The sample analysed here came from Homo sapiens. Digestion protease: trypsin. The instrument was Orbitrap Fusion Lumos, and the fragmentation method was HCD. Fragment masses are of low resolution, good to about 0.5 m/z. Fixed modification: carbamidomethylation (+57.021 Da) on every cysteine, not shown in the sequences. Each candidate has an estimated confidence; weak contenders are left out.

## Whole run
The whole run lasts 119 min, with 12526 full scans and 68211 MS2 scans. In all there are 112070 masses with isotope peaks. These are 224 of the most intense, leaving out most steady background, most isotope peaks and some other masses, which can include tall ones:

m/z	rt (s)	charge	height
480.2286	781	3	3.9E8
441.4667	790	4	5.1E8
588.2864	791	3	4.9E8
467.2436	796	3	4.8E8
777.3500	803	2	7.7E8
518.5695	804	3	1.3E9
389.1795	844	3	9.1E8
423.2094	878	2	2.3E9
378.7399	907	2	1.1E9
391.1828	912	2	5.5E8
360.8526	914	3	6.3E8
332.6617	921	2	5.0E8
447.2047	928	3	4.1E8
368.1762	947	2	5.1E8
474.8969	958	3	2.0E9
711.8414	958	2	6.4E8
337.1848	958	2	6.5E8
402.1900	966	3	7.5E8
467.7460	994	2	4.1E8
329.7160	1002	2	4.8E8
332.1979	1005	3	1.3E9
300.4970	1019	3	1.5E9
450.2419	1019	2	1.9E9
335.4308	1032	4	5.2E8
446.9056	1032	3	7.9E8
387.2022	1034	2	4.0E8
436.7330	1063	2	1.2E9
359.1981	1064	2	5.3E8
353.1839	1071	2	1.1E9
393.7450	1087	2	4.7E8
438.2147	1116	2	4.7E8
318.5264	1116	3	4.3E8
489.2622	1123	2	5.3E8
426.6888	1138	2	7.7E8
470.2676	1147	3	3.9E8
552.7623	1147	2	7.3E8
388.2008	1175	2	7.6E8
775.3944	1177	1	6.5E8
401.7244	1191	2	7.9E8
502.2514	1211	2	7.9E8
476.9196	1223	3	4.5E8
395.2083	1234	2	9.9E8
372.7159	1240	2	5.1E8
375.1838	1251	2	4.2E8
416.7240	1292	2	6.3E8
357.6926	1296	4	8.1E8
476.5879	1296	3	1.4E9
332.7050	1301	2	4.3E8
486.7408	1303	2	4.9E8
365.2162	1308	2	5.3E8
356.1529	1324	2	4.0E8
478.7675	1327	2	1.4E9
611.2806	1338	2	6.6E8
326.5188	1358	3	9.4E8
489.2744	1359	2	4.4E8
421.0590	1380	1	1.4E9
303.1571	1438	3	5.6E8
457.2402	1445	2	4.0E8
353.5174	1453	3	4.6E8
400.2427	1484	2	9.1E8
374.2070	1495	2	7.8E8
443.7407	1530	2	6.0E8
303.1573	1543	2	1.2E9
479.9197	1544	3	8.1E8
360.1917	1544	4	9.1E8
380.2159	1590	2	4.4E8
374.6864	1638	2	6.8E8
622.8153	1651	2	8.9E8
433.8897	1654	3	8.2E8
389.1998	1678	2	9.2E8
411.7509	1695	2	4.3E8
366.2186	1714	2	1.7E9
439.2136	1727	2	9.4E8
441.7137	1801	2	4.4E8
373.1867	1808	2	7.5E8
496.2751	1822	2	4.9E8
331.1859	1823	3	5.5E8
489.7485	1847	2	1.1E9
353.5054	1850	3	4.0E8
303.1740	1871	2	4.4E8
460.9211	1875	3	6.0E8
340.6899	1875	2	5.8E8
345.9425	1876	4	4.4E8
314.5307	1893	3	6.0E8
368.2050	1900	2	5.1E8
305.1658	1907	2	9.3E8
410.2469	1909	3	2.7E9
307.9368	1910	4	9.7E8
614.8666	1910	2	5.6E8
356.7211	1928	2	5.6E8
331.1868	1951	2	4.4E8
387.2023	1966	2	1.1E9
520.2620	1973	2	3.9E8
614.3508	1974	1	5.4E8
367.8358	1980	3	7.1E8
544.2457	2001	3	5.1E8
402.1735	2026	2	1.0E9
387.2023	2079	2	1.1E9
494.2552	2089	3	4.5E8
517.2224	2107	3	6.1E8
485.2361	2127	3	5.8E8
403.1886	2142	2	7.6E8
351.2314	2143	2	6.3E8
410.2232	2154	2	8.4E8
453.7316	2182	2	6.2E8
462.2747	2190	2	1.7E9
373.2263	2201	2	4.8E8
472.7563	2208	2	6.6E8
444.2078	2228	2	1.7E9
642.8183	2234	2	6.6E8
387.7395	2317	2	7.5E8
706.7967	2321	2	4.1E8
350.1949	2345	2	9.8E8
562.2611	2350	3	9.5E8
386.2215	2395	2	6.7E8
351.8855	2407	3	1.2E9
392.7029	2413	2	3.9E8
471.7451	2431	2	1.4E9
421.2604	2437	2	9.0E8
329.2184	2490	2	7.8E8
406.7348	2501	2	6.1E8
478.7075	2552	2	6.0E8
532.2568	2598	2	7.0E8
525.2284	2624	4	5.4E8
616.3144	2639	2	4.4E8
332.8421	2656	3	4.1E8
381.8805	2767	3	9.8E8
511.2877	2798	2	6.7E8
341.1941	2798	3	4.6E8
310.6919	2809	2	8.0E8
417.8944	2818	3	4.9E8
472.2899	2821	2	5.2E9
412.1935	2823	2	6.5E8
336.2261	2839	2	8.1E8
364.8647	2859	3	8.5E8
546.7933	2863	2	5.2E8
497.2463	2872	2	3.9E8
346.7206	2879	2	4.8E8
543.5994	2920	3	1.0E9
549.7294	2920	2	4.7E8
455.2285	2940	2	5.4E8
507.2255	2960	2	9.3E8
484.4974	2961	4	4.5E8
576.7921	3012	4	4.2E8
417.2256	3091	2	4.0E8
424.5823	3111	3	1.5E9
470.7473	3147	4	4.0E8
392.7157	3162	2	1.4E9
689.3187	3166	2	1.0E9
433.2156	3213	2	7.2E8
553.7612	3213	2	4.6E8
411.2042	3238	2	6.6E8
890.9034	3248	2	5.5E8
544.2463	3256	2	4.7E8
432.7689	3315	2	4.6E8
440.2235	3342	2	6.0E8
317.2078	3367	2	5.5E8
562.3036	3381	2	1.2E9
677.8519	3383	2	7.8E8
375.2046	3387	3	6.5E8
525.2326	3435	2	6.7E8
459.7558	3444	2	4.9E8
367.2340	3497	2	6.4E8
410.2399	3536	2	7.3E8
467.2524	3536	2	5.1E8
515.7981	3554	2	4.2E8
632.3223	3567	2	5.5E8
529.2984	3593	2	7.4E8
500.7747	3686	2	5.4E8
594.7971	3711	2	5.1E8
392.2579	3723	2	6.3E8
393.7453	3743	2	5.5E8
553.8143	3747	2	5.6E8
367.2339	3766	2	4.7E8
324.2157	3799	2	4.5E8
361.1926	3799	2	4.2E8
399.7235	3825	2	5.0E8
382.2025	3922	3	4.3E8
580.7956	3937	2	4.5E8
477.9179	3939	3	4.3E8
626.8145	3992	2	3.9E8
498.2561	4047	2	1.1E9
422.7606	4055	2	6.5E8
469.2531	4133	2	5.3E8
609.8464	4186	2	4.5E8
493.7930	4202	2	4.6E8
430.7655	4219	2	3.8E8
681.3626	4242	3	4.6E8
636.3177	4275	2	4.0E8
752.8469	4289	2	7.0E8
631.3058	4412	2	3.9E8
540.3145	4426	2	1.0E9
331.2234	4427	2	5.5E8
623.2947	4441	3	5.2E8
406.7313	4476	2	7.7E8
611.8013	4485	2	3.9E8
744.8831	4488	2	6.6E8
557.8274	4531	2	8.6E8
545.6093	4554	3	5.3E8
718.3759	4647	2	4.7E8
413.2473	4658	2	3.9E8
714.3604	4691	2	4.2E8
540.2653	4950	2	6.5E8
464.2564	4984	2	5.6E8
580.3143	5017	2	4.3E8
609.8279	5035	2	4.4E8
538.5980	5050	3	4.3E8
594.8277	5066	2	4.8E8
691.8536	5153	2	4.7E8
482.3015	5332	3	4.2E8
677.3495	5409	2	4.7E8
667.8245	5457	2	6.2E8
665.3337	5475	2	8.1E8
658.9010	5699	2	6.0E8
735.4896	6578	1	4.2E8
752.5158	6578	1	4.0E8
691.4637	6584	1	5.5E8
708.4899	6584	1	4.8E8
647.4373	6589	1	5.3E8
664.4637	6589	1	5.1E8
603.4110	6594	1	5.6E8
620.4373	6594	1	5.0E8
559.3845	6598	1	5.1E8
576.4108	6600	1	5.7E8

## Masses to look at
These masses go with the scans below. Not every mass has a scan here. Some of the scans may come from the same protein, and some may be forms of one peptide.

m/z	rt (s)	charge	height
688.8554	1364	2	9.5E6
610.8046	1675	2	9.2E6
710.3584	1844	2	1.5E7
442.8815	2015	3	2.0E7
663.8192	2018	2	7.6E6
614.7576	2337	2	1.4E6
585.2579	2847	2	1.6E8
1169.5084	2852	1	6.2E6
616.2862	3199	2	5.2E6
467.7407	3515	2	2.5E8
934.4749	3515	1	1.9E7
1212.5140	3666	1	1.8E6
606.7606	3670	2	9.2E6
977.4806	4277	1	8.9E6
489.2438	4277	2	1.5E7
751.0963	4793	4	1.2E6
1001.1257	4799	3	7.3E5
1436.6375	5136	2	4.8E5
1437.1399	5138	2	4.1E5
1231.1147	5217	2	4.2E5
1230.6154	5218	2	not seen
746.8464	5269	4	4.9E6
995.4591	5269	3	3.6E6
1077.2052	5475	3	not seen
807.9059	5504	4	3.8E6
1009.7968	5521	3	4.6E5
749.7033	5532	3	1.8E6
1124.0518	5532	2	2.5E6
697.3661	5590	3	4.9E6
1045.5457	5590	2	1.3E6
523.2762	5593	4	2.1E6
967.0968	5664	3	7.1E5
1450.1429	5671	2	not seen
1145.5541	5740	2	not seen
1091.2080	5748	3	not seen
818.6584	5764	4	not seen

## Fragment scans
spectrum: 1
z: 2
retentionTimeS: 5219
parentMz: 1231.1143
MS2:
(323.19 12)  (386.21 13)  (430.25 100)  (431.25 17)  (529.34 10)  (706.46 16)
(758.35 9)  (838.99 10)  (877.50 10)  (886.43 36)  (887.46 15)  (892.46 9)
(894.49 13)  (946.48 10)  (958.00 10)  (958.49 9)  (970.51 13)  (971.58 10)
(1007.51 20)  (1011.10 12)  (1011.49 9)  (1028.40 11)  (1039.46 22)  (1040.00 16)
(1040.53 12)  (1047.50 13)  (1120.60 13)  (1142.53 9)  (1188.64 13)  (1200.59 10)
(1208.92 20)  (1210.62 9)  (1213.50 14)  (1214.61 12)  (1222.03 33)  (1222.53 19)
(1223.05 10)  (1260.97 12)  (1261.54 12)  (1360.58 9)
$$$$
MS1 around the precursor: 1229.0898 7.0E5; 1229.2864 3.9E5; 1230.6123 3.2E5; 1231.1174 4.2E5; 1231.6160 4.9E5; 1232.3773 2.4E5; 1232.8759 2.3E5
Matched peaks: y4 = 430.25 | b9 = 886.43 | parent-H2O^2 = 1222.03 | y9 = 1007.51 | y4 13C = 431.25 | b9 13C = 887.46 | b4 = 386.21 | y8 = 894.49 | b11 = 1040.53 | y5 = 529.34 | y8-NH3 = 877.50 | b7 = 758.35
Sequences that fit:
1. GRGDWSVGAPGGVQEITYTVPADK picked at isotope +1 [highly likely, 90%]
From: Far upstream element-binding protein 3 (FUBP3, Q96I24)

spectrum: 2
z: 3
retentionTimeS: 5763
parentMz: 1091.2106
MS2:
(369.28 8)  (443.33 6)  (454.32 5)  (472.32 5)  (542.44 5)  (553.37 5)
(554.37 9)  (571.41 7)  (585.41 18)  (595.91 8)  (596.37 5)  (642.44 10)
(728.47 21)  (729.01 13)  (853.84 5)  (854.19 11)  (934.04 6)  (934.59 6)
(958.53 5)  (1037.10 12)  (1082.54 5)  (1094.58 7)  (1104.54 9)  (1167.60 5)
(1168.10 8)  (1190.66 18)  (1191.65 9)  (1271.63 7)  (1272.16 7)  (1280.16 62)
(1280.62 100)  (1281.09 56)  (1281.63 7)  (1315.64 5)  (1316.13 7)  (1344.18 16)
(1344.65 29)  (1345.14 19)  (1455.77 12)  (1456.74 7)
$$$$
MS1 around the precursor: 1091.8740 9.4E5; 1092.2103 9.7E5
Matched peaks: y24^2 = 1280.62 | y26^2 = 1344.65 | b6 = 585.41 | y10 = 1190.66 | y13 = 1455.77 | y24^3 = 854.19 | b7 = 642.44 | y10 13C = 1191.65 | y3 = 369.28 | y10^2 = 595.91 | y13 13C = 1456.74 | b5-H2O = 454.32 | y25^2 = 1315.64 | b5 = 472.32 | y21^2 = 1167.60
Sequences that fit:
1. [Carbamyl]-VGGTNLGAPGAFGQSPFSQPPAPPHQNTFPPR [less likely, 35%]
From: Far upstream element-binding protein 3 (FUBP3, Q96I24), if the peptide is right

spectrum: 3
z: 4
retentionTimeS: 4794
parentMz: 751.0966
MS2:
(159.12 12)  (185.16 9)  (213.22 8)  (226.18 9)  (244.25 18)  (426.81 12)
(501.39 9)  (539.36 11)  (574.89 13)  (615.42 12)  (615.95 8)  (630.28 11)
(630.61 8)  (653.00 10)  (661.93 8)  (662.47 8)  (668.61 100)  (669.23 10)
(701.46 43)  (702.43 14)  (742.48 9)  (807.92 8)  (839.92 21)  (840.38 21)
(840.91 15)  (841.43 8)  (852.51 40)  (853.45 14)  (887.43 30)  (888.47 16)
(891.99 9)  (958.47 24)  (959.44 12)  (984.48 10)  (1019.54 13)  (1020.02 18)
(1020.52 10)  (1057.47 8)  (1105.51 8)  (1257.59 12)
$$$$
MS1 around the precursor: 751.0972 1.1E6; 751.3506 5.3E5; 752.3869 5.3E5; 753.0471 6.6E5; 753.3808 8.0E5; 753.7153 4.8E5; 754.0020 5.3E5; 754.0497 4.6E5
Matched peaks: y5 = 701.46 | b9 = 852.51 | y6 = 887.43 | y7 = 958.47 | y13^2 = 839.92 | y6 13C = 888.47 | y5 13C = 702.43 | b9 13C = 853.45 | b12^2 = 574.89 | immonium W = 159.12 | b9^2 = 426.81 | y7 13C = 959.44 | y4 = 630.28 | b11^2 = 539.36 | b14-H2O^2 = 653.00 | y3 = 501.39 | b14^2 = 661.93 | b21^2 = 1057.47 | y8 = 1105.51
Sequences that fit:
1. KQSHAASAAPQASSPPDYTM[Oxidation]AWAEYYR picked at isotope +1 [almost certain, 98%]
From: Far upstream element-binding protein 3 (FUBP3, Q96I24)

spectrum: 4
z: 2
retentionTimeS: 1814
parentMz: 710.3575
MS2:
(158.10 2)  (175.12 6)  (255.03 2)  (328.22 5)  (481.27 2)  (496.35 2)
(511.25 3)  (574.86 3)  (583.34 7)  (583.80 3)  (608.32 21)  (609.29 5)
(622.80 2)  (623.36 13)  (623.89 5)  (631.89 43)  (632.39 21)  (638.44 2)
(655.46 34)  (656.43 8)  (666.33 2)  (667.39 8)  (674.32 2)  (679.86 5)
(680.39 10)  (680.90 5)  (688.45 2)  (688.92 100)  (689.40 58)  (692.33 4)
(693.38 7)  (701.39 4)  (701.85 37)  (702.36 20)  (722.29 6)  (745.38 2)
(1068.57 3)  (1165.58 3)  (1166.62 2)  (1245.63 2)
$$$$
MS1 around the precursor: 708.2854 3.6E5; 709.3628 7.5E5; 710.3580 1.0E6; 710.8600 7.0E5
Matched peaks: y11^2 = 631.89 | y5 = 655.46 | y5 13C = 656.43 | y10^2 = 583.34 | y1 = 175.12 | parent-H2O^2 = 701.39 | y10 = 1165.58 | y9 = 1068.57 | y5-NH3 = 638.44 | y10 13C = 1166.62 | b2 = 255.03
Sequences that fit:
1. [Carbamyl]-NPPPNSDPNLRR [about even, 40%]
From: Far upstream element-binding protein 3 (FUBP3, Q96I24), if the peptide is right

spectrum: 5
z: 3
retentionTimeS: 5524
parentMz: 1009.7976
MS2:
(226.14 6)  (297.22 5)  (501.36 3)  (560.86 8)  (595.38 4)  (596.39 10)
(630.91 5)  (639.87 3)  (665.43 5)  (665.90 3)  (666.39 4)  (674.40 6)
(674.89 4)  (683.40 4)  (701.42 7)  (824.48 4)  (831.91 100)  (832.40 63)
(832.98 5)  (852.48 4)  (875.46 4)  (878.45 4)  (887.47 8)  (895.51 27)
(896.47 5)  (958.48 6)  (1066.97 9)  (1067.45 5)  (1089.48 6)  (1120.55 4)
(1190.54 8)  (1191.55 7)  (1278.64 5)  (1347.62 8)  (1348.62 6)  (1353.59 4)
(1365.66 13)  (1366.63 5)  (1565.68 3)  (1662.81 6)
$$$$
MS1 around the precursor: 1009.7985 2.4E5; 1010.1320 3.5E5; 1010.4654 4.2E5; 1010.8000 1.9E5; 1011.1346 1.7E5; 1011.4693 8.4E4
Matched peaks: y13^2 = 831.91 | b9 = 895.51 | b14 = 1365.66 | b12^2 = 596.39 | y18^2 = 1066.97 | y6 = 887.47 | b14-H2O = 1347.62 | y9 = 1190.54 | b11^2 = 560.86 | y5 = 701.42 | y13 = 1662.81 | y8 = 1089.48 | b14-H2O^2 = 674.40 | y7 = 958.48 | b13-H2O^2 = 630.91 | b9 13C = 896.47 | b14 13C = 1366.63 | b13 = 1278.64 | y10 = 1353.59 | b6 = 666.39 | b9-NH3 = 878.45 | b8 = 824.48 | b11 = 1120.55 | y14^2 = 875.46 | b5 = 595.38 | y12 = 1565.68 | b13^2 = 639.87 | y3 = 501.36
Sequences that fit:
1. [Carbamyl]-KQSHAASAAPQASSPPDYTMAWAEYYR [about even, 55%]
2. K[Carbamyl]QSHAASAAPQASSPPDYTMAWAEYYR [less likely, 25%]
Localization is not certain.
From: Far upstream element-binding protein 3 (FUBP3, Q96I24)

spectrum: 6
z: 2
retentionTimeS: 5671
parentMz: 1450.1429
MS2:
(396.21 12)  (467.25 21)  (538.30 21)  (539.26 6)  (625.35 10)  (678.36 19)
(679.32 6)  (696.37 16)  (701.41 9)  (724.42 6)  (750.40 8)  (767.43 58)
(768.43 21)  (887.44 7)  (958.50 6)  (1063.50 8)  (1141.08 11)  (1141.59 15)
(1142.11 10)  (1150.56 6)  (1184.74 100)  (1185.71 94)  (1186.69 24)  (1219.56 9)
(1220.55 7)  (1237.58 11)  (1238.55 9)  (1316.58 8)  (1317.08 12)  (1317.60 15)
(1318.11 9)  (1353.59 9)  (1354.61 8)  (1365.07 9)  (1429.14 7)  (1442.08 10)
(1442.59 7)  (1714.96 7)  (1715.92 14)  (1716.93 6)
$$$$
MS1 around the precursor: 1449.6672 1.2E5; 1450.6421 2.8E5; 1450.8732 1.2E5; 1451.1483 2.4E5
Matched peaks: b8 = 767.43 | b8 13C = 768.43 | b5 = 538.30 | b4 = 467.25 | b7-H2O = 678.36 | b7 = 696.37 | b14-NH3 = 1317.60 | b3 = 396.21 | b13 = 1237.58 | b6 = 625.35 | b13 13C = 1238.55 | y5 = 701.41 | b13-H2O = 1219.56 | y10 = 1353.59 | y25^2 = 1365.07 | y10 13C = 1354.61 | b14-H2O = 1316.58 | b11 = 1063.50 | b8-NH3 = 750.40 | y6 = 887.44 | y7 = 958.50 | b12 = 1150.56 | b5 13C = 539.26
Sequences that fit:
1. [Carbamyl]-QSHAASAAPQASSPPDYTMAWAEYYR [highly likely, 90%]
From: Far upstream element-binding protein 3 (FUBP3, Q96I24)

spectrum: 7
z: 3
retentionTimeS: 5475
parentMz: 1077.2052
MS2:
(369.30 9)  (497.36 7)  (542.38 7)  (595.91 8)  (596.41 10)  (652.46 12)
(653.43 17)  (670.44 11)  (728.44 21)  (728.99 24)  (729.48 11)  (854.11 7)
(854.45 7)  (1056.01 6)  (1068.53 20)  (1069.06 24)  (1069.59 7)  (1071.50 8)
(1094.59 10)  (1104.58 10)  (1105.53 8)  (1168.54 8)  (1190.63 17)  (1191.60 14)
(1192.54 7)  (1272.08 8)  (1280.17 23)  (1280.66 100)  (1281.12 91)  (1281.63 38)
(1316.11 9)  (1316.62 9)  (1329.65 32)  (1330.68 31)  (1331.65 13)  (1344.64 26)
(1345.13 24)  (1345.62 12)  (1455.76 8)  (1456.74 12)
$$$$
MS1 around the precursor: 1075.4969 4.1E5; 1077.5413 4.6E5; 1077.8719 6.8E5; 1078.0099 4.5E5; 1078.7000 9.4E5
Matched peaks: y24^2 = 1280.66 | y26^2 = 1344.64 | y13^2 = 728.99 | b23^2 = 1068.53 | b8-NH3 = 653.43 | y10 = 1191.60 | y13 = 1456.74 | b8-H2O = 652.46 | b8 = 670.44 | y9 = 1094.59 | y10^2 = 596.41 | y3 = 369.30 | y25^2 = 1316.11 | parent-H2O^3 = 1071.50 | y21^2 = 1168.54 | y24^3 = 854.45 | y10 13C = 1192.54 | b6 = 542.38
Sequences that fit:
1. VGGTNLGAPGAFGQSPFSQPPAPPHQN[Deamidated]TFPPR [less likely, 35%]
2. VGGTNLGAPGAFGQSPFSQ[Deamidated]PPAPPHQNTFPPR [less likely, 20%]
3. VGGTNLGAPGAFGQSPFSQPPAPPHQNTFPPR picked at isotope +1 [less likely, 15%]
4. VGGTNLGAPGAFGQSPFSQPPAPPHQ[Deamidated]NTFPPR [less likely, 10%]
From: Far upstream element-binding protein 3 (FUBP3, Q96I24), if the peptide is right

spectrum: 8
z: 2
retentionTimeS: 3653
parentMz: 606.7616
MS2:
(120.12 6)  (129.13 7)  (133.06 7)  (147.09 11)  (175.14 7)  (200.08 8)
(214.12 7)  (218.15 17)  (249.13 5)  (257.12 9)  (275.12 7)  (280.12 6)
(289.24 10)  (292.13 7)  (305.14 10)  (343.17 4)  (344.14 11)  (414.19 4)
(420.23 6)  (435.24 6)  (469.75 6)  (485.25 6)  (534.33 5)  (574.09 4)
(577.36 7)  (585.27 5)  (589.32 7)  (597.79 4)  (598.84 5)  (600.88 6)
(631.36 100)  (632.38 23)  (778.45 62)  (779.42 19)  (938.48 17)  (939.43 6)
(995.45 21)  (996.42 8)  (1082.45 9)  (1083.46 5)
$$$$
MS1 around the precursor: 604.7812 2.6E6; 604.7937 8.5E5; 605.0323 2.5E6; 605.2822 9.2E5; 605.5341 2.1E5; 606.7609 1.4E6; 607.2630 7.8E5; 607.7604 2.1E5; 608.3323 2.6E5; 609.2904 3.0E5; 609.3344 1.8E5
Matched peaks: y6 = 631.36 | y7 = 778.45 | y6 13C = 632.38 | y9 or b9 = 995.45 | y7 13C = 779.42 | b2 or y2 = 218.15 | y8 = 938.48 | y1 = 147.09 | y3 = 289.24 | y10 = 1082.45 | b3-H2O = 257.12 | b2-H2O = 200.08 | b3 = 275.12 | y1-H2O = 129.13 | b4 = 435.24 | y8^2 = 469.75 | y4 = 420.23 | immonium F = 120.12 | y8 13C = 939.43 | y10 13C = 1083.46 | y5 = 534.33 | parent-H2O^2 = 597.79
Sequences that fit:
1. [Carbamyl]-SSGCFPNMAAK [highly likely, 85%]
From: Far upstream element-binding protein 3 (FUBP3, Q96I24)

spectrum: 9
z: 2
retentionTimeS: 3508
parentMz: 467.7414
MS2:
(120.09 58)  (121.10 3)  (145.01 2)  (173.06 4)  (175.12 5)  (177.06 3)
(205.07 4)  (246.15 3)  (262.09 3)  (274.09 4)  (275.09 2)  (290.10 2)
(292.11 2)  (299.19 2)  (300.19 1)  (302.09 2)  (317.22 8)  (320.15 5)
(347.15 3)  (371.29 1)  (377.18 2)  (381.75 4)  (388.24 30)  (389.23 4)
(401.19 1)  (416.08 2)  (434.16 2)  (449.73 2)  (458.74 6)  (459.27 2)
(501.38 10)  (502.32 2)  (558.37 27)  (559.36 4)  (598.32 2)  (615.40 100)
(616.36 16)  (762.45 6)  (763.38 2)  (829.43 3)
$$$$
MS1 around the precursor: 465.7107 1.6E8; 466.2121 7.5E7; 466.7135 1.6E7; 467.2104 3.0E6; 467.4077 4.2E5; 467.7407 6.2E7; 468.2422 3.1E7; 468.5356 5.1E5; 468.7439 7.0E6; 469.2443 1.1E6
Matched peaks: y7 = 615.40 | immonium F = 120.09 | y4 = 388.24 | y6 = 558.37 | y7 13C = 616.36 | y5 = 501.38 | y3 = 317.22 | parent-H2O^2 = 458.74 | y8 = 762.45 | b3 = 320.15 | y1 = 175.12 | y6 13C = 559.36 | y4 13C = 389.23 | b2 = 173.06 | y8^2 = 381.75 | y2 = 246.15 | a2 = 145.01 | a3 = 292.11 | y5 13C = 502.32 | b5 = 434.16 | b4 = 377.18 | y8 13C = 763.38 | y3-H2O = 299.19
Sequences that fit:
1. DGFGGLAAAR [almost certain, 99%]
From: Far upstream element-binding protein 3 (FUBP3, Q96I24)

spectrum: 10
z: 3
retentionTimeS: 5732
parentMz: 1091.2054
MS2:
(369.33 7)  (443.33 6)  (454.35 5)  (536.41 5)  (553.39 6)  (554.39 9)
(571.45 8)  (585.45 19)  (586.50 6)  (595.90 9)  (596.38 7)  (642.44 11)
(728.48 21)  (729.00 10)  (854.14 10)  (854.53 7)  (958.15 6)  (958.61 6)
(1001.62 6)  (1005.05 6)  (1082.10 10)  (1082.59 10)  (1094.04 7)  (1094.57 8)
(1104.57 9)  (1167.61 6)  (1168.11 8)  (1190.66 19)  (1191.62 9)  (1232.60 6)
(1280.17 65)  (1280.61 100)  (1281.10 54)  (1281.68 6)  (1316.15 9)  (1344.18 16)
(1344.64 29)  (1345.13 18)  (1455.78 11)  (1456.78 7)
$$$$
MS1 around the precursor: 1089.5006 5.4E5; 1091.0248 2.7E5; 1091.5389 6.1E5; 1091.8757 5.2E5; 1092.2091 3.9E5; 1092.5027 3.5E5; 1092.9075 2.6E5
Matched peaks: y24^2 = 1280.61 | y26^2 = 1344.64 | y10 = 1190.66 | b6 = 585.45 | b7 = 642.44 | y13 = 1455.78 | y24^3 = 854.14 | y10 13C = 1191.62 | y10^2 = 595.90 | y3 = 369.33 | y13 13C = 1456.78 | y20^2 = 1094.04 | y21^2 = 1167.61 | b6 13C = 586.50 | y18^2 = 1001.62 | b5-H2O = 454.35
Sequences that fit:
1. [Carbamyl]-VGGTNLGAPGAFGQSPFSQPPAPPHQNTFPPR [less likely, 35%]
From: Far upstream element-binding protein 3 (FUBP3, Q96I24), if the peptide is right

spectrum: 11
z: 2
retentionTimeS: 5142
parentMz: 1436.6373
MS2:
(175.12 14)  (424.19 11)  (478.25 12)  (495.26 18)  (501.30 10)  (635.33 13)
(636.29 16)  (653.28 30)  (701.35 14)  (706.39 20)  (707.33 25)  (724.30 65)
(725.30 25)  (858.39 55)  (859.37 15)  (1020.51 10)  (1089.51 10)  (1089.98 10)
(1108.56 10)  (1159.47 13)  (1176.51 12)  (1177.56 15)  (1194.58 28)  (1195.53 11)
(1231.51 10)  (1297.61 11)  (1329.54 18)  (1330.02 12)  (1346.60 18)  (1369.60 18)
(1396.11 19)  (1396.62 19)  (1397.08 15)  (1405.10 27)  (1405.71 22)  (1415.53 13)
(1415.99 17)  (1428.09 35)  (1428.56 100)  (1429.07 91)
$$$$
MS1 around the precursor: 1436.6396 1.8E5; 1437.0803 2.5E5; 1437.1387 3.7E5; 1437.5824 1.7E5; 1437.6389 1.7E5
Matched peaks: parent-NH3^2 = 1428.56 | b8 = 724.30 | b7 = 653.28 | b13 = 1194.58 | b8 13C = 725.30 | b8-NH3 = 707.33 | b8-H2O = 706.39 | y10 = 1369.60 | b5 = 495.26 | b7-NH3 = 636.29 | b13-NH3 = 1177.56 | y5 = 701.35 | y1 = 175.12 | b7-H2O = 635.33 | b13-H2O = 1176.51 | b5-NH3 = 478.25 | b13 13C = 1195.53 | b4 = 424.19 | b12-H2O = 1089.51 | y3 = 501.30 | b11 = 1020.51
Sequences that fit:
1. QSHAASAAPQASSPPDYTM[Oxidation]AWAEYYR [highly likely, 90%]
From: Far upstream element-binding protein 3 (FUBP3, Q96I24)

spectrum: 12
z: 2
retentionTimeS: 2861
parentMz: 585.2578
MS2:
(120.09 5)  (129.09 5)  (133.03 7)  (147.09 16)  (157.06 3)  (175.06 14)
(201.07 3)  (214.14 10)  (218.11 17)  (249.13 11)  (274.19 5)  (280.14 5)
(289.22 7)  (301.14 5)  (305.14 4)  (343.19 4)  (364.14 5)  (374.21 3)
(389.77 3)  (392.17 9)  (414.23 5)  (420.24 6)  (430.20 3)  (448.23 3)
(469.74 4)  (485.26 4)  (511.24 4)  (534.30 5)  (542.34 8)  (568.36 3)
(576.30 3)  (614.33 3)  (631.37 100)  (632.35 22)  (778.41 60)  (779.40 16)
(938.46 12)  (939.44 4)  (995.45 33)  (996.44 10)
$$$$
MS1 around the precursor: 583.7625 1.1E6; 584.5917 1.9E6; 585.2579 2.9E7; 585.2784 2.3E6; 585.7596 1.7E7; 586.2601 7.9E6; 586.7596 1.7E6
Relative to scan 8, the neutral mass is about 43.01 Da lighter. Recurring here: scan 8's y3, y4, y5, y6, y7, y8 and y8^2. Moved by the same mass: that scan's b4 to 392.17.
Matched peaks: y6 = 631.37 | y7 = 778.41 | y9 = 995.45 | y6 13C = 632.35 | y2 = 218.11 | y1 or a2 = 147.09 | y7 13C = 779.40 | b2 = 175.06 | y8 = 938.46 | y9 13C = 996.44 | b3-H2O = 214.14 | b4 = 392.17 | y3 = 289.22 | y4 = 420.24 | y1-H2O = 129.09 | a4 = 364.14 | immonium F = 120.09 | y5 = 534.30 | y8 13C = 939.44 | y8^2 = 469.74 | a5 = 511.24 | b2-H2O = 157.06 | y7^2 = 389.77 | parent-H2O^2 = 576.30 | y2-NH3 = 201.07 | y6-NH3 = 614.33 | b4-H2O = 374.21
Sequences that fit:
1. SSGCFPNMAAK [almost certain, 99%]
From: Far upstream element-binding protein 3 (FUBP3, Q96I24)

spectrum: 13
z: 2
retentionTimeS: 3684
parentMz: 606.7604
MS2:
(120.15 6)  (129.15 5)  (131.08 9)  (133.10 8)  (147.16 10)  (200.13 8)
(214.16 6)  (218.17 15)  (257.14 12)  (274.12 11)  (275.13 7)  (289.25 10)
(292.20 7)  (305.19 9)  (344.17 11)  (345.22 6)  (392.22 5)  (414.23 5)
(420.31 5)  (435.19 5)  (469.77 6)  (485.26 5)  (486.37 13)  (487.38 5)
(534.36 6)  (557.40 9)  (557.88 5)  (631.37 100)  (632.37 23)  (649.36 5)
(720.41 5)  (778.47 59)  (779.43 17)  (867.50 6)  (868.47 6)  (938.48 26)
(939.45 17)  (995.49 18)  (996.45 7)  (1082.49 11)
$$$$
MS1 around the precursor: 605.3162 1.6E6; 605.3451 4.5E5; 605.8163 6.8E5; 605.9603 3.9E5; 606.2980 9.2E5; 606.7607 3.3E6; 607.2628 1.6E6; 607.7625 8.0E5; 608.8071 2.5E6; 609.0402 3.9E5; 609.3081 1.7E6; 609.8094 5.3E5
Same precursor as scan 8. Shared peaks include scan 8's y3, y4, y5, y6, y7, y8, y8^2 and y10.
Matched peaks: y6 = 631.37 | y7 = 778.47 | y8 = 938.48 | y6 13C = 632.37 | y9 = 995.49 | y7 13C = 779.43 | y8 13C = 939.45 | b2 or y2 = 218.17 | b3-H2O = 257.14 | y10 = 1082.49 | y3 = 289.25 | y1 = 147.16 | b1 = 131.08 | b2-H2O = 200.13 | b3 = 275.13 | y9 13C = 996.45 | immonium F = 120.15 | y8^2 = 469.77 | y5 = 534.36 | b4 = 435.19 | y4 = 420.31 | y1-H2O = 129.15
Sequences that fit:
1. [Carbamyl]-SSGCFPNMAAK [highly likely, 85%]
From: Far upstream element-binding protein 3 (FUBP3, Q96I24)

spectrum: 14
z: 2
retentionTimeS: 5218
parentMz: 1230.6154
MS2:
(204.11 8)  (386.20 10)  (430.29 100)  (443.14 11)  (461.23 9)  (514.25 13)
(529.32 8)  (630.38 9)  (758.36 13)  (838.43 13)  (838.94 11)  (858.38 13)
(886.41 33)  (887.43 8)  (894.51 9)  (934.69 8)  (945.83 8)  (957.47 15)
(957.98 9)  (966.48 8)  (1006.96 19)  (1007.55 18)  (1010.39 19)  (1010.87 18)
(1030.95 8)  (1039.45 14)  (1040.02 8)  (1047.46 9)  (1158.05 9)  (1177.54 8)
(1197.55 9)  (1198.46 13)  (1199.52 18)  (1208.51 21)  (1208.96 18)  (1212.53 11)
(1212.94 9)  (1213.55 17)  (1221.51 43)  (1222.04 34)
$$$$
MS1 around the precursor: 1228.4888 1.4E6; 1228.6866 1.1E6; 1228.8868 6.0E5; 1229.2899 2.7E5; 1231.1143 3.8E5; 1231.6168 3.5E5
Matched peaks: y4 = 430.29 | parent-H2O^2 = 1221.51 | b9 = 886.41 | y9 = 1007.55 | b7 = 758.36 | a9 = 858.38 | b4 = 386.20 | y6 = 630.38 | y8 = 894.51 | b9 13C = 887.43 | b10-NH3 = 966.48 | y5 = 529.32
Sequences that fit:
1. GRGDWSVGAPGGVQEITYTVPADK [highly likely, 90%]
From: Far upstream element-binding protein 3 (FUBP3, Q96I24)

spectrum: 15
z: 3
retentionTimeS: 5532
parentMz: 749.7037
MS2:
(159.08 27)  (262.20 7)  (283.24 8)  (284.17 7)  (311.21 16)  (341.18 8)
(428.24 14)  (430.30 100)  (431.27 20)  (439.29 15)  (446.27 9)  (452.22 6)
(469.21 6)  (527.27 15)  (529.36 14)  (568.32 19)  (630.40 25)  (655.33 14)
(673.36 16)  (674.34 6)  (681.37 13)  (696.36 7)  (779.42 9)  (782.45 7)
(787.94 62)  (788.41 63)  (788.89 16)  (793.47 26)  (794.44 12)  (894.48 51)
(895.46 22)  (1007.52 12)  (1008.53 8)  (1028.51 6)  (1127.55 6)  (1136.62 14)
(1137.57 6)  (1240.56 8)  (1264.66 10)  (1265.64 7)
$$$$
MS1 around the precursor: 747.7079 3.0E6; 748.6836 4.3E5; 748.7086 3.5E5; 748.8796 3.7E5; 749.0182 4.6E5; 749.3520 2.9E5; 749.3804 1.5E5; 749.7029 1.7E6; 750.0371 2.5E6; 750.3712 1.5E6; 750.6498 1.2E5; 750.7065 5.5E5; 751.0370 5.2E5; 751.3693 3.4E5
Relative to scan 14, the neutral mass is about 213.13 Da lighter. Shared peaks include scan 14's y4, y5, y6, y8 and y9. Shifted by that mass: that scan's b9 to 673.36 (b7 here).
Matched peaks: y4 = 430.30 | y15^2 = 787.94 | y8 = 894.48 | immonium W = 159.08 | y7 = 793.47 | y6 = 630.40 | y8 13C = 895.46 | y4 13C = 431.27 | b7 = 673.36 | b5-H2O = 527.27 | y10 = 1136.62 | y5 = 529.36 | b7-H2O = 655.33 | b4-H2O = 428.24 | y9 = 1007.52 | y7 13C = 794.44 | y11 = 1264.66 | b4 = 446.27 | y9 13C = 1008.53 | b13 = 1240.56 | b3-H2O = 341.18 | y11 13C = 1265.64 | y2 = 262.20 | y10 13C = 1137.57 | b7 13C = 674.34
Sequences that fit:
1. GDWSVGAPGGVQEITYTVPADK [almost certain, 99%]
From: Far upstream element-binding protein 3 (FUBP3, Q96I24)

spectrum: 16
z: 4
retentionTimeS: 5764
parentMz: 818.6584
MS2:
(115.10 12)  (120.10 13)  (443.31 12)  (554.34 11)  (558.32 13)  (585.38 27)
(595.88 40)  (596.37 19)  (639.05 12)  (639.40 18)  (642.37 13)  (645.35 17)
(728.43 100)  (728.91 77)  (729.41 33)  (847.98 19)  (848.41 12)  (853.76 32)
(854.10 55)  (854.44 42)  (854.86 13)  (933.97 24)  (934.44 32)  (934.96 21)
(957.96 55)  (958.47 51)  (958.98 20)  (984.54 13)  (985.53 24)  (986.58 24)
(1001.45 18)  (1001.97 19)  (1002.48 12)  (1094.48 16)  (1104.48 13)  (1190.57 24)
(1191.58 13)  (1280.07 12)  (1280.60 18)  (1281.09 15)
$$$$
Matched peaks: y24^3 = 854.10 | y17^2 = 958.47 | y10^2 = 595.88 | y27^3 = 934.44 | b6 = 585.38 | y10 = 1190.57 | y18^2 = 1001.97 | y24^2 = 1280.60 | y17^3 = 639.40 | y20^2 = 1094.48 | immonium F = 120.10 | y10 13C = 1191.58 | b7 = 642.37 | a1 = 115.10
Sequences that fit:
1. [Carbamyl]-VGGTNLGAPGAFGQSPFSQPPAPPHQNTFPPR [less likely, 25%]
From: Far upstream element-binding protein 3 (FUBP3, Q96I24), if the peptide is right

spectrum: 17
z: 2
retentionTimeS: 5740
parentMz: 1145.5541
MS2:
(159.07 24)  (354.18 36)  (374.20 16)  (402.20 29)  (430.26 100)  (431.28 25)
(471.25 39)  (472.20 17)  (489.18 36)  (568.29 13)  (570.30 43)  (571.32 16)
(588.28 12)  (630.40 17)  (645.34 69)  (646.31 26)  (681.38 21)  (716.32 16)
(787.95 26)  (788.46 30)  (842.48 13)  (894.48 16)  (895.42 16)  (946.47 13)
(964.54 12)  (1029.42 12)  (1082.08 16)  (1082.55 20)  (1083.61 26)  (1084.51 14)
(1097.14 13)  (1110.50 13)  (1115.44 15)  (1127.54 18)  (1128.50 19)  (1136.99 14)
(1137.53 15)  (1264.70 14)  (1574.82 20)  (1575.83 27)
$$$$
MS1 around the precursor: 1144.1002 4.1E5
Matched peaks: y4 = 430.26 | b6 = 645.34 | b5-H2O = 570.30 | b4-H2O = 471.25 | b4 = 489.18 | b3 = 402.20 | y15^2 = 787.95 | b6 13C = 646.31 | y4 13C = 431.28 | immonium W = 159.07 | y15 = 1574.82 | y6 = 630.40 | b5-H2O 13C = 571.32 | b7 = 716.32 | a3 = 374.20 | y8 = 894.48 | b12-NH3 = 1137.53 | y11 = 1264.70 | a9 = 842.48 | b5 = 588.28
Sequences that fit:
1. [Carbamyl]-GDWSVGAPGGVQEITYTVPADK [about even, 40%]
From: Far upstream element-binding protein 3 (FUBP3, Q96I24), if the peptide is right

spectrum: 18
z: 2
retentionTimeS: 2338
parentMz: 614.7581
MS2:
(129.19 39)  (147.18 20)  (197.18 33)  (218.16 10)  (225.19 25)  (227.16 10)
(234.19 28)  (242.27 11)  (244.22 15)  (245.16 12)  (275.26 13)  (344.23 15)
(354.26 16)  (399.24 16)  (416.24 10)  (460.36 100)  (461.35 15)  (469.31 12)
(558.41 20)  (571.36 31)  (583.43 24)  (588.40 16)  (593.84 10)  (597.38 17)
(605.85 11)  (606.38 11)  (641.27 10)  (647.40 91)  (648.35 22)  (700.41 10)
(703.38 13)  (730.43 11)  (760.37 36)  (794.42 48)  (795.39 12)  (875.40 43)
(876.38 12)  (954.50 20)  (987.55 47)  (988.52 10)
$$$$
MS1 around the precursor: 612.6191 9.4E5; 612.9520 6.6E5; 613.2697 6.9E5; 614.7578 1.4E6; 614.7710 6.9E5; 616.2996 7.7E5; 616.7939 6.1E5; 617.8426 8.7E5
Compared with scan 8, this peptide measures about 15.99 Da heavier. The peaks in common include scan 8's b3 and y1. Moved by the same mass: that scan's y6 to 647.40, y7 to 794.42, y8 to 954.50.
Matched peaks: y6 = 647.40 | y7 = 794.42 | y1-H2O = 129.19 | y6 13C = 648.35 | y1 = 147.18 | y8 = 954.50 | b3 = 275.26 | y7 13C = 795.39 | parent-H2O^2 = 605.85 | b2 or y2 = 218.16
Sequences that fit:
1. [Carbamyl]-SSGCFPNM[Oxidation]AAK [more likely than not, 65%]
From: Far upstream element-binding protein 3 (FUBP3, Q96I24), if the peptide is right

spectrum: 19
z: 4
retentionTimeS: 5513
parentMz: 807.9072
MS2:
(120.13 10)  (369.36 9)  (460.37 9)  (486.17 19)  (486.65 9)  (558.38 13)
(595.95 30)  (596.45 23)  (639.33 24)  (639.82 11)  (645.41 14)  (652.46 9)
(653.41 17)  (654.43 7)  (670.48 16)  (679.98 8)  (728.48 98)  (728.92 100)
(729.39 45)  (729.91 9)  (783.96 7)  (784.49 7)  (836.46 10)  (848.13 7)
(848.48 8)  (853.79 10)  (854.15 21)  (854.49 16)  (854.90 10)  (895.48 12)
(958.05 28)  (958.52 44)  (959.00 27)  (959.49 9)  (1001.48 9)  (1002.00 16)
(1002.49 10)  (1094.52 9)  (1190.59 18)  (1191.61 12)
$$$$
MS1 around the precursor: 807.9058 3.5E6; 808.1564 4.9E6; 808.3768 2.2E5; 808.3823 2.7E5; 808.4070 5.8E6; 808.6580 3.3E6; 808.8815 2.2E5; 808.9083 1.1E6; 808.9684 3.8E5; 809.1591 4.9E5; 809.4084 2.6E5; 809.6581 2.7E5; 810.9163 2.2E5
Matched peaks: y13^2 = 728.48 | y10^2 = 595.95 | y17^2 = 958.05 | y17^3 = 639.33 | y24^3 = 854.15 | y10 = 1190.59 | b8-NH3 = 653.41 | b8 = 670.48 | y18^2 = 1002.00 | b11 = 895.48 | y10 13C = 1191.61 | immonium F = 120.13 | b8-H2O = 652.46 | y20^2 = 1094.52 | y3 = 369.36 | y12^2 = 679.98 | b8-NH3 13C = 654.43
Sequences that fit:
1. VGGTNLGAPGAFGQSPFSQPPAPPHQNTFPPR [highly likely, 90%]
From: Far upstream element-binding protein 3 (FUBP3, Q96I24)

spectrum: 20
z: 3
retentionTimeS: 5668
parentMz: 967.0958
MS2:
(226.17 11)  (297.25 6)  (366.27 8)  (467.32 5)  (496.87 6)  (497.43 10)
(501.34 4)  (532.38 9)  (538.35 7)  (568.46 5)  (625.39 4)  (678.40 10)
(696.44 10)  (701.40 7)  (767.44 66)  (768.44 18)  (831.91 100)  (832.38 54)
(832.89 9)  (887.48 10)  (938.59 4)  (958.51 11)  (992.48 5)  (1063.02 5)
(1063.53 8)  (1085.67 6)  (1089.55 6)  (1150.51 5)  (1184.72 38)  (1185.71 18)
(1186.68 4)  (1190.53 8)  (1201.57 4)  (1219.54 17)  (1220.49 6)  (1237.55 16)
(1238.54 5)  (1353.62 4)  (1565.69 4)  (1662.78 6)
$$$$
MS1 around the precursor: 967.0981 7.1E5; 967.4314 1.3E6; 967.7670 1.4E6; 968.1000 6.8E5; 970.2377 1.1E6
The same neutral mass as scan 6, at another charge and at about the same time. Shared peaks include scan 6's b8, b11, b12, b13, y5, y6, y7 and y10.
Matched peaks: y13^2 = 831.91 | b8 = 767.44 | b8 13C = 768.44 | b13-H2O = 1219.54 | b13 = 1237.55 | y7 = 958.51 | y6 = 887.48 | b7 = 696.44 | b7-H2O = 678.40 | b11^2 = 532.38 | y9 = 1190.53 | b11 = 1063.53 | b5 = 538.35 | y5 = 701.40 | y13 = 1662.78 | b10^2 = 496.87 | y8 = 1089.55 | b13-H2O 13C = 1220.49 | b13 13C = 1238.54 | b10 = 992.48 | b4 = 467.32 | b12 = 1150.51 | y3 = 501.34 | y10 = 1353.62 | y12 = 1565.69 | b6 = 625.39
Sequences that fit:
1. [Carbamyl]-QSHAASAAPQASSPPDYTMAWAEYYR [highly likely, 90%]
From: Far upstream element-binding protein 3 (FUBP3, Q96I24)

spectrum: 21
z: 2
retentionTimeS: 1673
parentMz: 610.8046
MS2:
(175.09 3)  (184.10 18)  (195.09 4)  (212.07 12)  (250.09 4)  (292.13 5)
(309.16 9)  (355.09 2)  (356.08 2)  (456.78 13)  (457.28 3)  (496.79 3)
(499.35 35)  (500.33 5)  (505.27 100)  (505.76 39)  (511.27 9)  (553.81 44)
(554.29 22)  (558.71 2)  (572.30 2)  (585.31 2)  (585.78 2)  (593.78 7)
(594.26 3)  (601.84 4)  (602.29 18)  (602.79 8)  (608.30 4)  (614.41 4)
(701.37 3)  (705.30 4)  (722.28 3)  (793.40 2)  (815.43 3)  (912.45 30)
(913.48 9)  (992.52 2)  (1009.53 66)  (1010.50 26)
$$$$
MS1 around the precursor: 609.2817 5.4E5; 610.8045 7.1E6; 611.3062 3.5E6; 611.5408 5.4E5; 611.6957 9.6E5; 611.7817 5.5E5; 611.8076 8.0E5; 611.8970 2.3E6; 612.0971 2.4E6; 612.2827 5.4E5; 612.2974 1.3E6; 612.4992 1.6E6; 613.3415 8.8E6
Matched peaks: y9^2 = 505.27 | y9 = 1009.53 | y10^2 = 553.81 | y4 = 499.35 | y8 = 912.45 | y9 13C = 1010.50 | a2 = 184.10 | y8^2 = 456.78 | b2 = 212.07 | y8 13C = 913.48 | b3 = 309.16 | y4 13C = 500.33 | b3-NH3 = 292.13 | b2-NH3 = 195.09 | parent-H2O^2 = 601.84 | y5 = 614.41 | b7-NH3 = 705.30 | y6 = 701.37 | y7 = 815.43 | y1 = 175.09 | b7 = 722.28 | y9-NH3 = 992.52
Sequences that fit:
1. NPPPNSDPNLR [almost certain, 99%]
From: Far upstream element-binding protein 3 (FUBP3, Q96I24)

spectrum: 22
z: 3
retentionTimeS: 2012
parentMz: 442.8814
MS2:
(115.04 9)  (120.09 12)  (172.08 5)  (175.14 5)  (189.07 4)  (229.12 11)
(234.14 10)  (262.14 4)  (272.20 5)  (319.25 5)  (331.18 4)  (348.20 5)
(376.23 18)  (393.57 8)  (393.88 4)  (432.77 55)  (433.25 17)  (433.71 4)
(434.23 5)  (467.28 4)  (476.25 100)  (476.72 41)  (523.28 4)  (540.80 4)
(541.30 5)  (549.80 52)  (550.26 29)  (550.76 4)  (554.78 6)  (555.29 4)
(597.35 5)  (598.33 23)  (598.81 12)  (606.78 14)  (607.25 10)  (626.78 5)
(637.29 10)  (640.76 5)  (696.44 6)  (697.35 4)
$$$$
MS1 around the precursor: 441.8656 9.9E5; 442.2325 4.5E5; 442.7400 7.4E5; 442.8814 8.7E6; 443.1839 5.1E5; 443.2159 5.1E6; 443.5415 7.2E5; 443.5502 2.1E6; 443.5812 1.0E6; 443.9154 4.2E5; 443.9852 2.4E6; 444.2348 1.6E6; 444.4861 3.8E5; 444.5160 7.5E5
Matched peaks: b8^2 = 476.25 | y11^2 = 598.33 | y4 = 376.23 | immonium F = 120.09 | b2-H2O = 229.12 | y1 = 175.14 | y3 = 319.25 | y5 = 523.28 | y10^2 = 540.80
Sequences that fit:
1. MDKVCAVFGGSR [almost certain, 99%]
From: 3-oxoacyl-[acyl-carrier-protein] reductase (CBR4, Q8N4T8)

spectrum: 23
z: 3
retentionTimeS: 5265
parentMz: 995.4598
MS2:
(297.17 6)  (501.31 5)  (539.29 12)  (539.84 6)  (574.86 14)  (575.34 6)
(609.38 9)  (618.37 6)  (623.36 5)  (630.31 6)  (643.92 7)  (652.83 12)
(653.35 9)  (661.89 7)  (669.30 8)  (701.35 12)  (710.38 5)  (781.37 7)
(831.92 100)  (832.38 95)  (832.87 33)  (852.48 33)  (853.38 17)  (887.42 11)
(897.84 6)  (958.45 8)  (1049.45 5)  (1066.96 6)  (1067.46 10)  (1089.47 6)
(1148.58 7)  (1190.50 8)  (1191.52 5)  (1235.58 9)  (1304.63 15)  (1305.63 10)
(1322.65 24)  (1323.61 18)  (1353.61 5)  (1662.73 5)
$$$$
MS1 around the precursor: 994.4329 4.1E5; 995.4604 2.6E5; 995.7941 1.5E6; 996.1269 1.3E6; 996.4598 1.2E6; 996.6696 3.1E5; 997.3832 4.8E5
Compared with scan 6, the neutral mass is about 85.09 Da heavier. Recurring here: that scan's y5, y6, y7 and y10. Shifted by that mass: scan 6's b5 to 623.36 (b6 here), b7 to 781.37 (b8 here), b8 to 852.48 (b9 here), b11 to 1148.58 (b12 here), b12 to 1235.58 (b13 here).
Matched peaks: y13^2 = 831.92 | b9 = 852.48 | b14 = 1322.65 | b14 13C = 1323.61 | b9 13C = 853.38 | b14-H2O = 1304.63 | b12^2 = 574.86 | b11^2 = 539.29 | b14-H2O^2 = 652.83 | y5 = 701.35 | y6 = 887.42 | b14-H2O 13C = 1305.63 | y18^2 = 1067.46 | b13 = 1235.58 | b13-H2O^2 = 609.38 | y9 = 1190.50 | y7 = 958.45 | b12 = 1148.58 | b14^2 = 661.89 | b8 = 781.37 | y8 = 1089.47 | y4 = 630.31 | b13^2 = 618.37 | b18^2 = 897.84 | b6 = 623.36 | y3 = 501.31 | y13 = 1662.73 | y10 = 1353.61 | y9 13C = 1191.52 | b21^2 = 1049.45
Sequences that fit:
1. KQSHAASAAPQASSPPDYTMAWAEYYR [almost certain, 99%]
From: Far upstream element-binding protein 3 (FUBP3, Q96I24)

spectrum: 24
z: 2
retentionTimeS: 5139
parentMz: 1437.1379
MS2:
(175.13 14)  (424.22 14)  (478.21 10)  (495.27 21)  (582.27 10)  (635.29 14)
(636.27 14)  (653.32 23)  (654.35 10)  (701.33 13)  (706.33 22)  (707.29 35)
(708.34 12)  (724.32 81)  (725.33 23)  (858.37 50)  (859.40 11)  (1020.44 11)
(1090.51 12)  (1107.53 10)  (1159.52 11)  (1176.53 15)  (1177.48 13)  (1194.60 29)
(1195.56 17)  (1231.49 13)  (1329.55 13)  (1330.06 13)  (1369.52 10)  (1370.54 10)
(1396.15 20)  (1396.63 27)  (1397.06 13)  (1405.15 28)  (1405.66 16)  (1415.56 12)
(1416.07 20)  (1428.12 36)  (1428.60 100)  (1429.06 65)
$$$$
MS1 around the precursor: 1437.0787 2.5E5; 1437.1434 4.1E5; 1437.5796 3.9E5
Matched peaks: parent-NH3^2 = 1428.60 | b8 = 724.32 | parent-H2O^2 = 1428.12 | b8-NH3 = 707.29 | b13 = 1194.60 | b7 = 653.32 | b8 13C = 725.33 | b8-H2O = 706.33 | b5 = 495.27 | b13 13C = 1195.56 | b13-H2O = 1176.53 | b7-NH3 = 636.27 | b7-H2O = 635.29 | b4 = 424.22 | y1 = 175.13 | b13-H2O 13C = 1177.48 | y5 = 701.33 | b8-NH3 13C = 708.34 | b12-NH3 = 1090.51 | b11 = 1020.44 | b5-NH3 = 478.21 | b6 = 582.27 | b12 = 1107.53 | b7 13C = 654.35 | y10 = 1369.52
Sequences that fit:
1. QSHAASAAPQASSPPDYTM[Oxidation]AWAEYYR picked at isotope +1 [more likely than not, 65%]
2. QSHAASAAPQASSPPDYTMAW[Oxidation]AEYYR picked at isotope +1 [less likely, 25%]
Localization is not certain.
From: Far upstream element-binding protein 3 (FUBP3, Q96I24)

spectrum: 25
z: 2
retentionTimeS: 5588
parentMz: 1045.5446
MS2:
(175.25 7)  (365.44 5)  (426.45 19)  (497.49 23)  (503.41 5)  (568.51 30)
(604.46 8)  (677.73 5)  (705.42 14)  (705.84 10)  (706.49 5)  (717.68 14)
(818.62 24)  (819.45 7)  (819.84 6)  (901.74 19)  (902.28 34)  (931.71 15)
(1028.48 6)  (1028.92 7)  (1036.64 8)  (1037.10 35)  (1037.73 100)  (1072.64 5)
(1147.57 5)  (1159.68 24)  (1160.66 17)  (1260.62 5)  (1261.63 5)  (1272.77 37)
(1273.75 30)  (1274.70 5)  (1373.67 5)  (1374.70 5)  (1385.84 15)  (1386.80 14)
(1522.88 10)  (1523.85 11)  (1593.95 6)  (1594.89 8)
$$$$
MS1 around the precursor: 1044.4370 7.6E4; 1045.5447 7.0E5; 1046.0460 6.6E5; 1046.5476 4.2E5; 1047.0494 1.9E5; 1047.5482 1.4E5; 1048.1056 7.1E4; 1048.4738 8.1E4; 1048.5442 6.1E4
Matched peaks: y11 = 1272.77 | y11 13C = 1273.75 | b5 = 568.51 | b7 = 818.62 | y10 = 1159.68 | b4 = 497.49 | b3 = 426.45 | y16^2 = 901.74 | y10 13C = 1160.66 | y12 = 1385.84 | b8 = 931.71 | b6 = 705.42 | y12 13C = 1386.80 | y6 = 717.68 | y13 13C = 1523.85 | y13 = 1522.88 | parent-H2O^2 = 1036.64 | y5 = 604.46 | y1 = 175.25 | b7 13C = 819.45 | y14 = 1593.95 | y9 = 1072.64 | y4 = 503.41 | b11 = 1260.62 | b10 = 1147.57 | b12 13C = 1374.70 | b12 = 1373.67
Sequences that fit:
1. CQHAAHIISELILTAQER [almost certain, 99%]
From: Far upstream element-binding protein 3 (FUBP3, Q96I24)

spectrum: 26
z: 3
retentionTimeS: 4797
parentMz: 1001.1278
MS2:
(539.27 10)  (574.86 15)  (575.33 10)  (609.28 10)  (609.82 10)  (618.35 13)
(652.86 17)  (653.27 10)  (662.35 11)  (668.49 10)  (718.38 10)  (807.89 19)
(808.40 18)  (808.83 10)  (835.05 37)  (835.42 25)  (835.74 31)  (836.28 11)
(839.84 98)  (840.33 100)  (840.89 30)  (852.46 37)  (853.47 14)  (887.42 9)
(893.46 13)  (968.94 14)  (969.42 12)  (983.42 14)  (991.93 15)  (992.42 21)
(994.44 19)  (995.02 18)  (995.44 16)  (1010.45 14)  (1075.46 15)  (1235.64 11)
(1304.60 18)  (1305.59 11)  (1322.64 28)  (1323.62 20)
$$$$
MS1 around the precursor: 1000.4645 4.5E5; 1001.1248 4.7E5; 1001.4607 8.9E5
Matched peaks: y13^2 = 840.33 | b9 = 852.46 | b14 = 1322.64 | b9-NH3 = 835.42 | b14 13C = 1323.62 | b14-H2O = 1304.60 | parent-H2O^3 = 995.02 | b14-H2O^2 = 652.86 | b12^2 = 574.86 | y18^2 = 1075.46 | b9 13C = 853.47 | b13^2 = 618.35 | b13 = 1235.64 | b14-H2O 13C = 1305.59 | b13-H2O^2 = 609.28 | y6 = 887.42
Sequences that fit:
1. KQSHAASAAPQASSPPDYTM[Oxidation]AWAEYYR picked at isotope +1 [about even, 55%]
From: Far upstream element-binding protein 3 (FUBP3, Q96I24), if the peptide is right

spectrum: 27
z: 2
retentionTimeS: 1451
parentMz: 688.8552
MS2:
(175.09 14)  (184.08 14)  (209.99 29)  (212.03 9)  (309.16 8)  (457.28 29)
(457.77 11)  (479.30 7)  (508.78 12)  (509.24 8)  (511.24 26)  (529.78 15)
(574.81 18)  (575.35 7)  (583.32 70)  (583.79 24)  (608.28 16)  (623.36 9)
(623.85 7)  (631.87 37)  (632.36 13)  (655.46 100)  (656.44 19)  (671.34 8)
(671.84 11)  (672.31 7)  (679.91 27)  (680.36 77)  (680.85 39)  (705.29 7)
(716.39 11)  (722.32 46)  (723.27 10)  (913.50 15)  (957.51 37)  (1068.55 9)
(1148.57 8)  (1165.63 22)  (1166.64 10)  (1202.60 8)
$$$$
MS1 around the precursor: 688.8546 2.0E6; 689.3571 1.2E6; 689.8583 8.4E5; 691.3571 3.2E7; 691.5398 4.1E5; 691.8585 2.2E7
Compared with scan 21, this peptide measures about 156.10 Da heavier. Shared peaks include scan 21's b2, b3, b7 and y1. Moved by the same mass, divided by the ion's charge: that scan's y4 to 655.46 (y5 here), y8 to 1068.55 (y9 here), y9 to 1165.63 (y10 here), y9^2 to 583.32 (y10^2 here), y10^2 to 631.87 (y11^2 here).
Matched peaks: y5 = 655.46 | y10^2 = 583.32 | b7 = 722.32 | y11^2 = 631.87 | parent-H2O^2 = 679.91 | y10 = 1165.63 | y5 13C = 656.44 | y1 = 175.09 | a2 = 184.08 | y10 13C = 1166.64 | b7 13C = 723.27 | y9 = 1068.55 | b2 = 212.03 | b3 = 309.16 | b11 = 1202.60 | y10-NH3 = 1148.57 | b7-NH3 = 705.29
Sequences that fit:
1. NPPPNSDPNLRR [highly likely, 90%]
From: Far upstream element-binding protein 3 (FUBP3, Q96I24)

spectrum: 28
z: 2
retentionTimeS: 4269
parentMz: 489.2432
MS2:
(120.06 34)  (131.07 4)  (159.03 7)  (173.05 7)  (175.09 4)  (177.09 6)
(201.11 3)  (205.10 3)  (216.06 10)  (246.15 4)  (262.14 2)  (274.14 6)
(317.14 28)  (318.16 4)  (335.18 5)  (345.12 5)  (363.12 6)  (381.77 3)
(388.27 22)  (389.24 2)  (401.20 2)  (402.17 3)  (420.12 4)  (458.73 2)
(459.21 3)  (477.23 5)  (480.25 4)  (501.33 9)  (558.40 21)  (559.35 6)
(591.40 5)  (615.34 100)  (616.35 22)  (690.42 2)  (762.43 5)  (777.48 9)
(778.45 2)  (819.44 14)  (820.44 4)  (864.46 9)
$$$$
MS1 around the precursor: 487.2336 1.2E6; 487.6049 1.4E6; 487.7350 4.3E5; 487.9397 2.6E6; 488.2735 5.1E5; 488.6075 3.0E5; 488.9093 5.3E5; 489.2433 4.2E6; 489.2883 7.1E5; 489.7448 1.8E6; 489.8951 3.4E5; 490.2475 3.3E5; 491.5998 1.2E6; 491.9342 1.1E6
Against scan 9, the neutral mass is about 43.00 Da heavier. Recurring here: scan 9's y2, y3, y4, y5, y6, y7, y8 and y8^2. Moved by the same mass: scan 9's b2 to 216.06, b3 to 363.12, b4 to 420.12, b5 to 477.23.
Matched peaks: y7 = 615.34 | immonium F = 120.06 | y3 = 317.14 | y7 13C = 616.35 | y4 = 388.27 | y6 = 558.40 | y9 = 819.44 | b2 = 216.06 | y5 = 501.33 | b1 = 159.03 | b3 = 363.12 | y6 13C = 559.35 | b5 = 477.23 | b3-H2O = 345.12 | y8 = 762.43 | a3 = 335.18 | a1 = 131.07 | b4 = 420.12 | y1 = 175.09 | y9 13C = 820.44 | y2 = 246.15 | parent-H2O^2 = 480.25 | b5-H2O = 459.21 | b4-H2O = 402.17 | y8^2 = 381.77 | y4 13C = 389.24
Sequences that fit:
1. [Carbamyl]-DGFGGLAAAR [highly likely, 85%]
From: Far upstream element-binding protein 3 (FUBP3, Q96I24)

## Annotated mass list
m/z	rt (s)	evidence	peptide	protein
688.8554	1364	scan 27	NPPPNSDPNLRR	FUBP3
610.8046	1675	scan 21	NPPPNSDPNLR	FUBP3
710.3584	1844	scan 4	[Carbamyl]-NPPPNSDPNLRR (only a guess)	FUBP3, if the peptide is right
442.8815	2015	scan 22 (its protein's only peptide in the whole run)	MDKVCAVFGGSR	CBR4 (rests on one peptide)
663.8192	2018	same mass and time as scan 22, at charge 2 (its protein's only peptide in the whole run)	MDKVCAVFGGSR	CBR4 (rests on one peptide)
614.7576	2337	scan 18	[Carbamyl]-SSGCFPNM[Oxidation]AAK (uncertain)	FUBP3, if the peptide is right
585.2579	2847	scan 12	SSGCFPNMAAK	FUBP3
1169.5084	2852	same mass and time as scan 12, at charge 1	SSGCFPNMAAK	FUBP3
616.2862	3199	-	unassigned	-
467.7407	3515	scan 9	DGFGGLAAAR	FUBP3
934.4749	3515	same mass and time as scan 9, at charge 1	DGFGGLAAAR	FUBP3
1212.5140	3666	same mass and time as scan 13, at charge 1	[Carbamyl]-SSGCFPNMAAK	FUBP3
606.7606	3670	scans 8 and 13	[Carbamyl]-SSGCFPNMAAK	FUBP3
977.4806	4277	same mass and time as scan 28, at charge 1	[Carbamyl]-DGFGGLAAAR	FUBP3
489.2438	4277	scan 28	[Carbamyl]-DGFGGLAAAR	FUBP3
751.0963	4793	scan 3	KQSHAASAAPQASSPPDYTM[Oxidation]AWAEYYR picked at isotope +1	FUBP3
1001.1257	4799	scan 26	KQSHAASAAPQASSPPDYTM[Oxidation]AWAEYYR picked at isotope +1 (uncertain)	FUBP3, if the peptide is right
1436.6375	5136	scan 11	QSHAASAAPQASSPPDYTM[Oxidation]AWAEYYR	FUBP3
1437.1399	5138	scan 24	QSHAASAAPQASSPPDYTM[Oxidation]AWAEYYR picked at isotope +1 (site uncertain)	FUBP3
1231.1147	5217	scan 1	GRGDWSVGAPGGVQEITYTVPADK picked at isotope +1	FUBP3
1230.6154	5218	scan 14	GRGDWSVGAPGGVQEITYTVPADK	FUBP3
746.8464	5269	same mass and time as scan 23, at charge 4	KQSHAASAAPQASSPPDYTMAWAEYYR	FUBP3
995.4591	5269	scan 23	KQSHAASAAPQASSPPDYTMAWAEYYR	FUBP3
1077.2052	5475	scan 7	VGGTNLGAPGAFGQSPFSQPPAPPHQN[Deamidated]TFPPR (only a guess)	FUBP3, if the peptide is right
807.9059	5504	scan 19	VGGTNLGAPGAFGQSPFSQPPAPPHQNTFPPR	FUBP3
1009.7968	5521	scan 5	[Carbamyl]-KQSHAASAAPQASSPPDYTMAWAEYYR (site uncertain)	FUBP3
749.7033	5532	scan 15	GDWSVGAPGGVQEITYTVPADK	FUBP3
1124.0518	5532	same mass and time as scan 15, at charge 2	GDWSVGAPGGVQEITYTVPADK	FUBP3
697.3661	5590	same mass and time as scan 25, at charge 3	CQHAAHIISELILTAQER	FUBP3
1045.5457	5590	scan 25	CQHAAHIISELILTAQER	FUBP3
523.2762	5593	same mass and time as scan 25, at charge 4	CQHAAHIISELILTAQER	FUBP3
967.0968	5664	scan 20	[Carbamyl]-QSHAASAAPQASSPPDYTMAWAEYYR	FUBP3
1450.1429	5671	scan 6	[Carbamyl]-QSHAASAAPQASSPPDYTMAWAEYYR	FUBP3
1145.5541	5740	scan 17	[Carbamyl]-GDWSVGAPGGVQEITYTVPADK (only a guess)	FUBP3, if the peptide is right
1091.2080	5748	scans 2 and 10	[Carbamyl]-VGGTNLGAPGAFGQSPFSQPPAPPHQNTFPPR (only a guess)	FUBP3, if the peptide is right
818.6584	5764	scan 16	[Carbamyl]-VGGTNLGAPGAFGQSPFSQPPAPPHQNTFPPR (only a guess)	FUBP3, if the peptide is right

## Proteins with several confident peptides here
- Scans 1, 3, 5, 6, 8, 9, 11, 12, 13, 14, 15, 19, 20, 21, 23, 24, 25, 27 and 28: 10 peptides of Far upstream element-binding protein 3 (FUBP3, Q96I24). These scans cover residues 310-337, 342-365, 393-404, 425-467 and 526-552 of its 572 residues. Scans 2, 4, 7, 10, 16, 17, 18 and 26 may belong here too.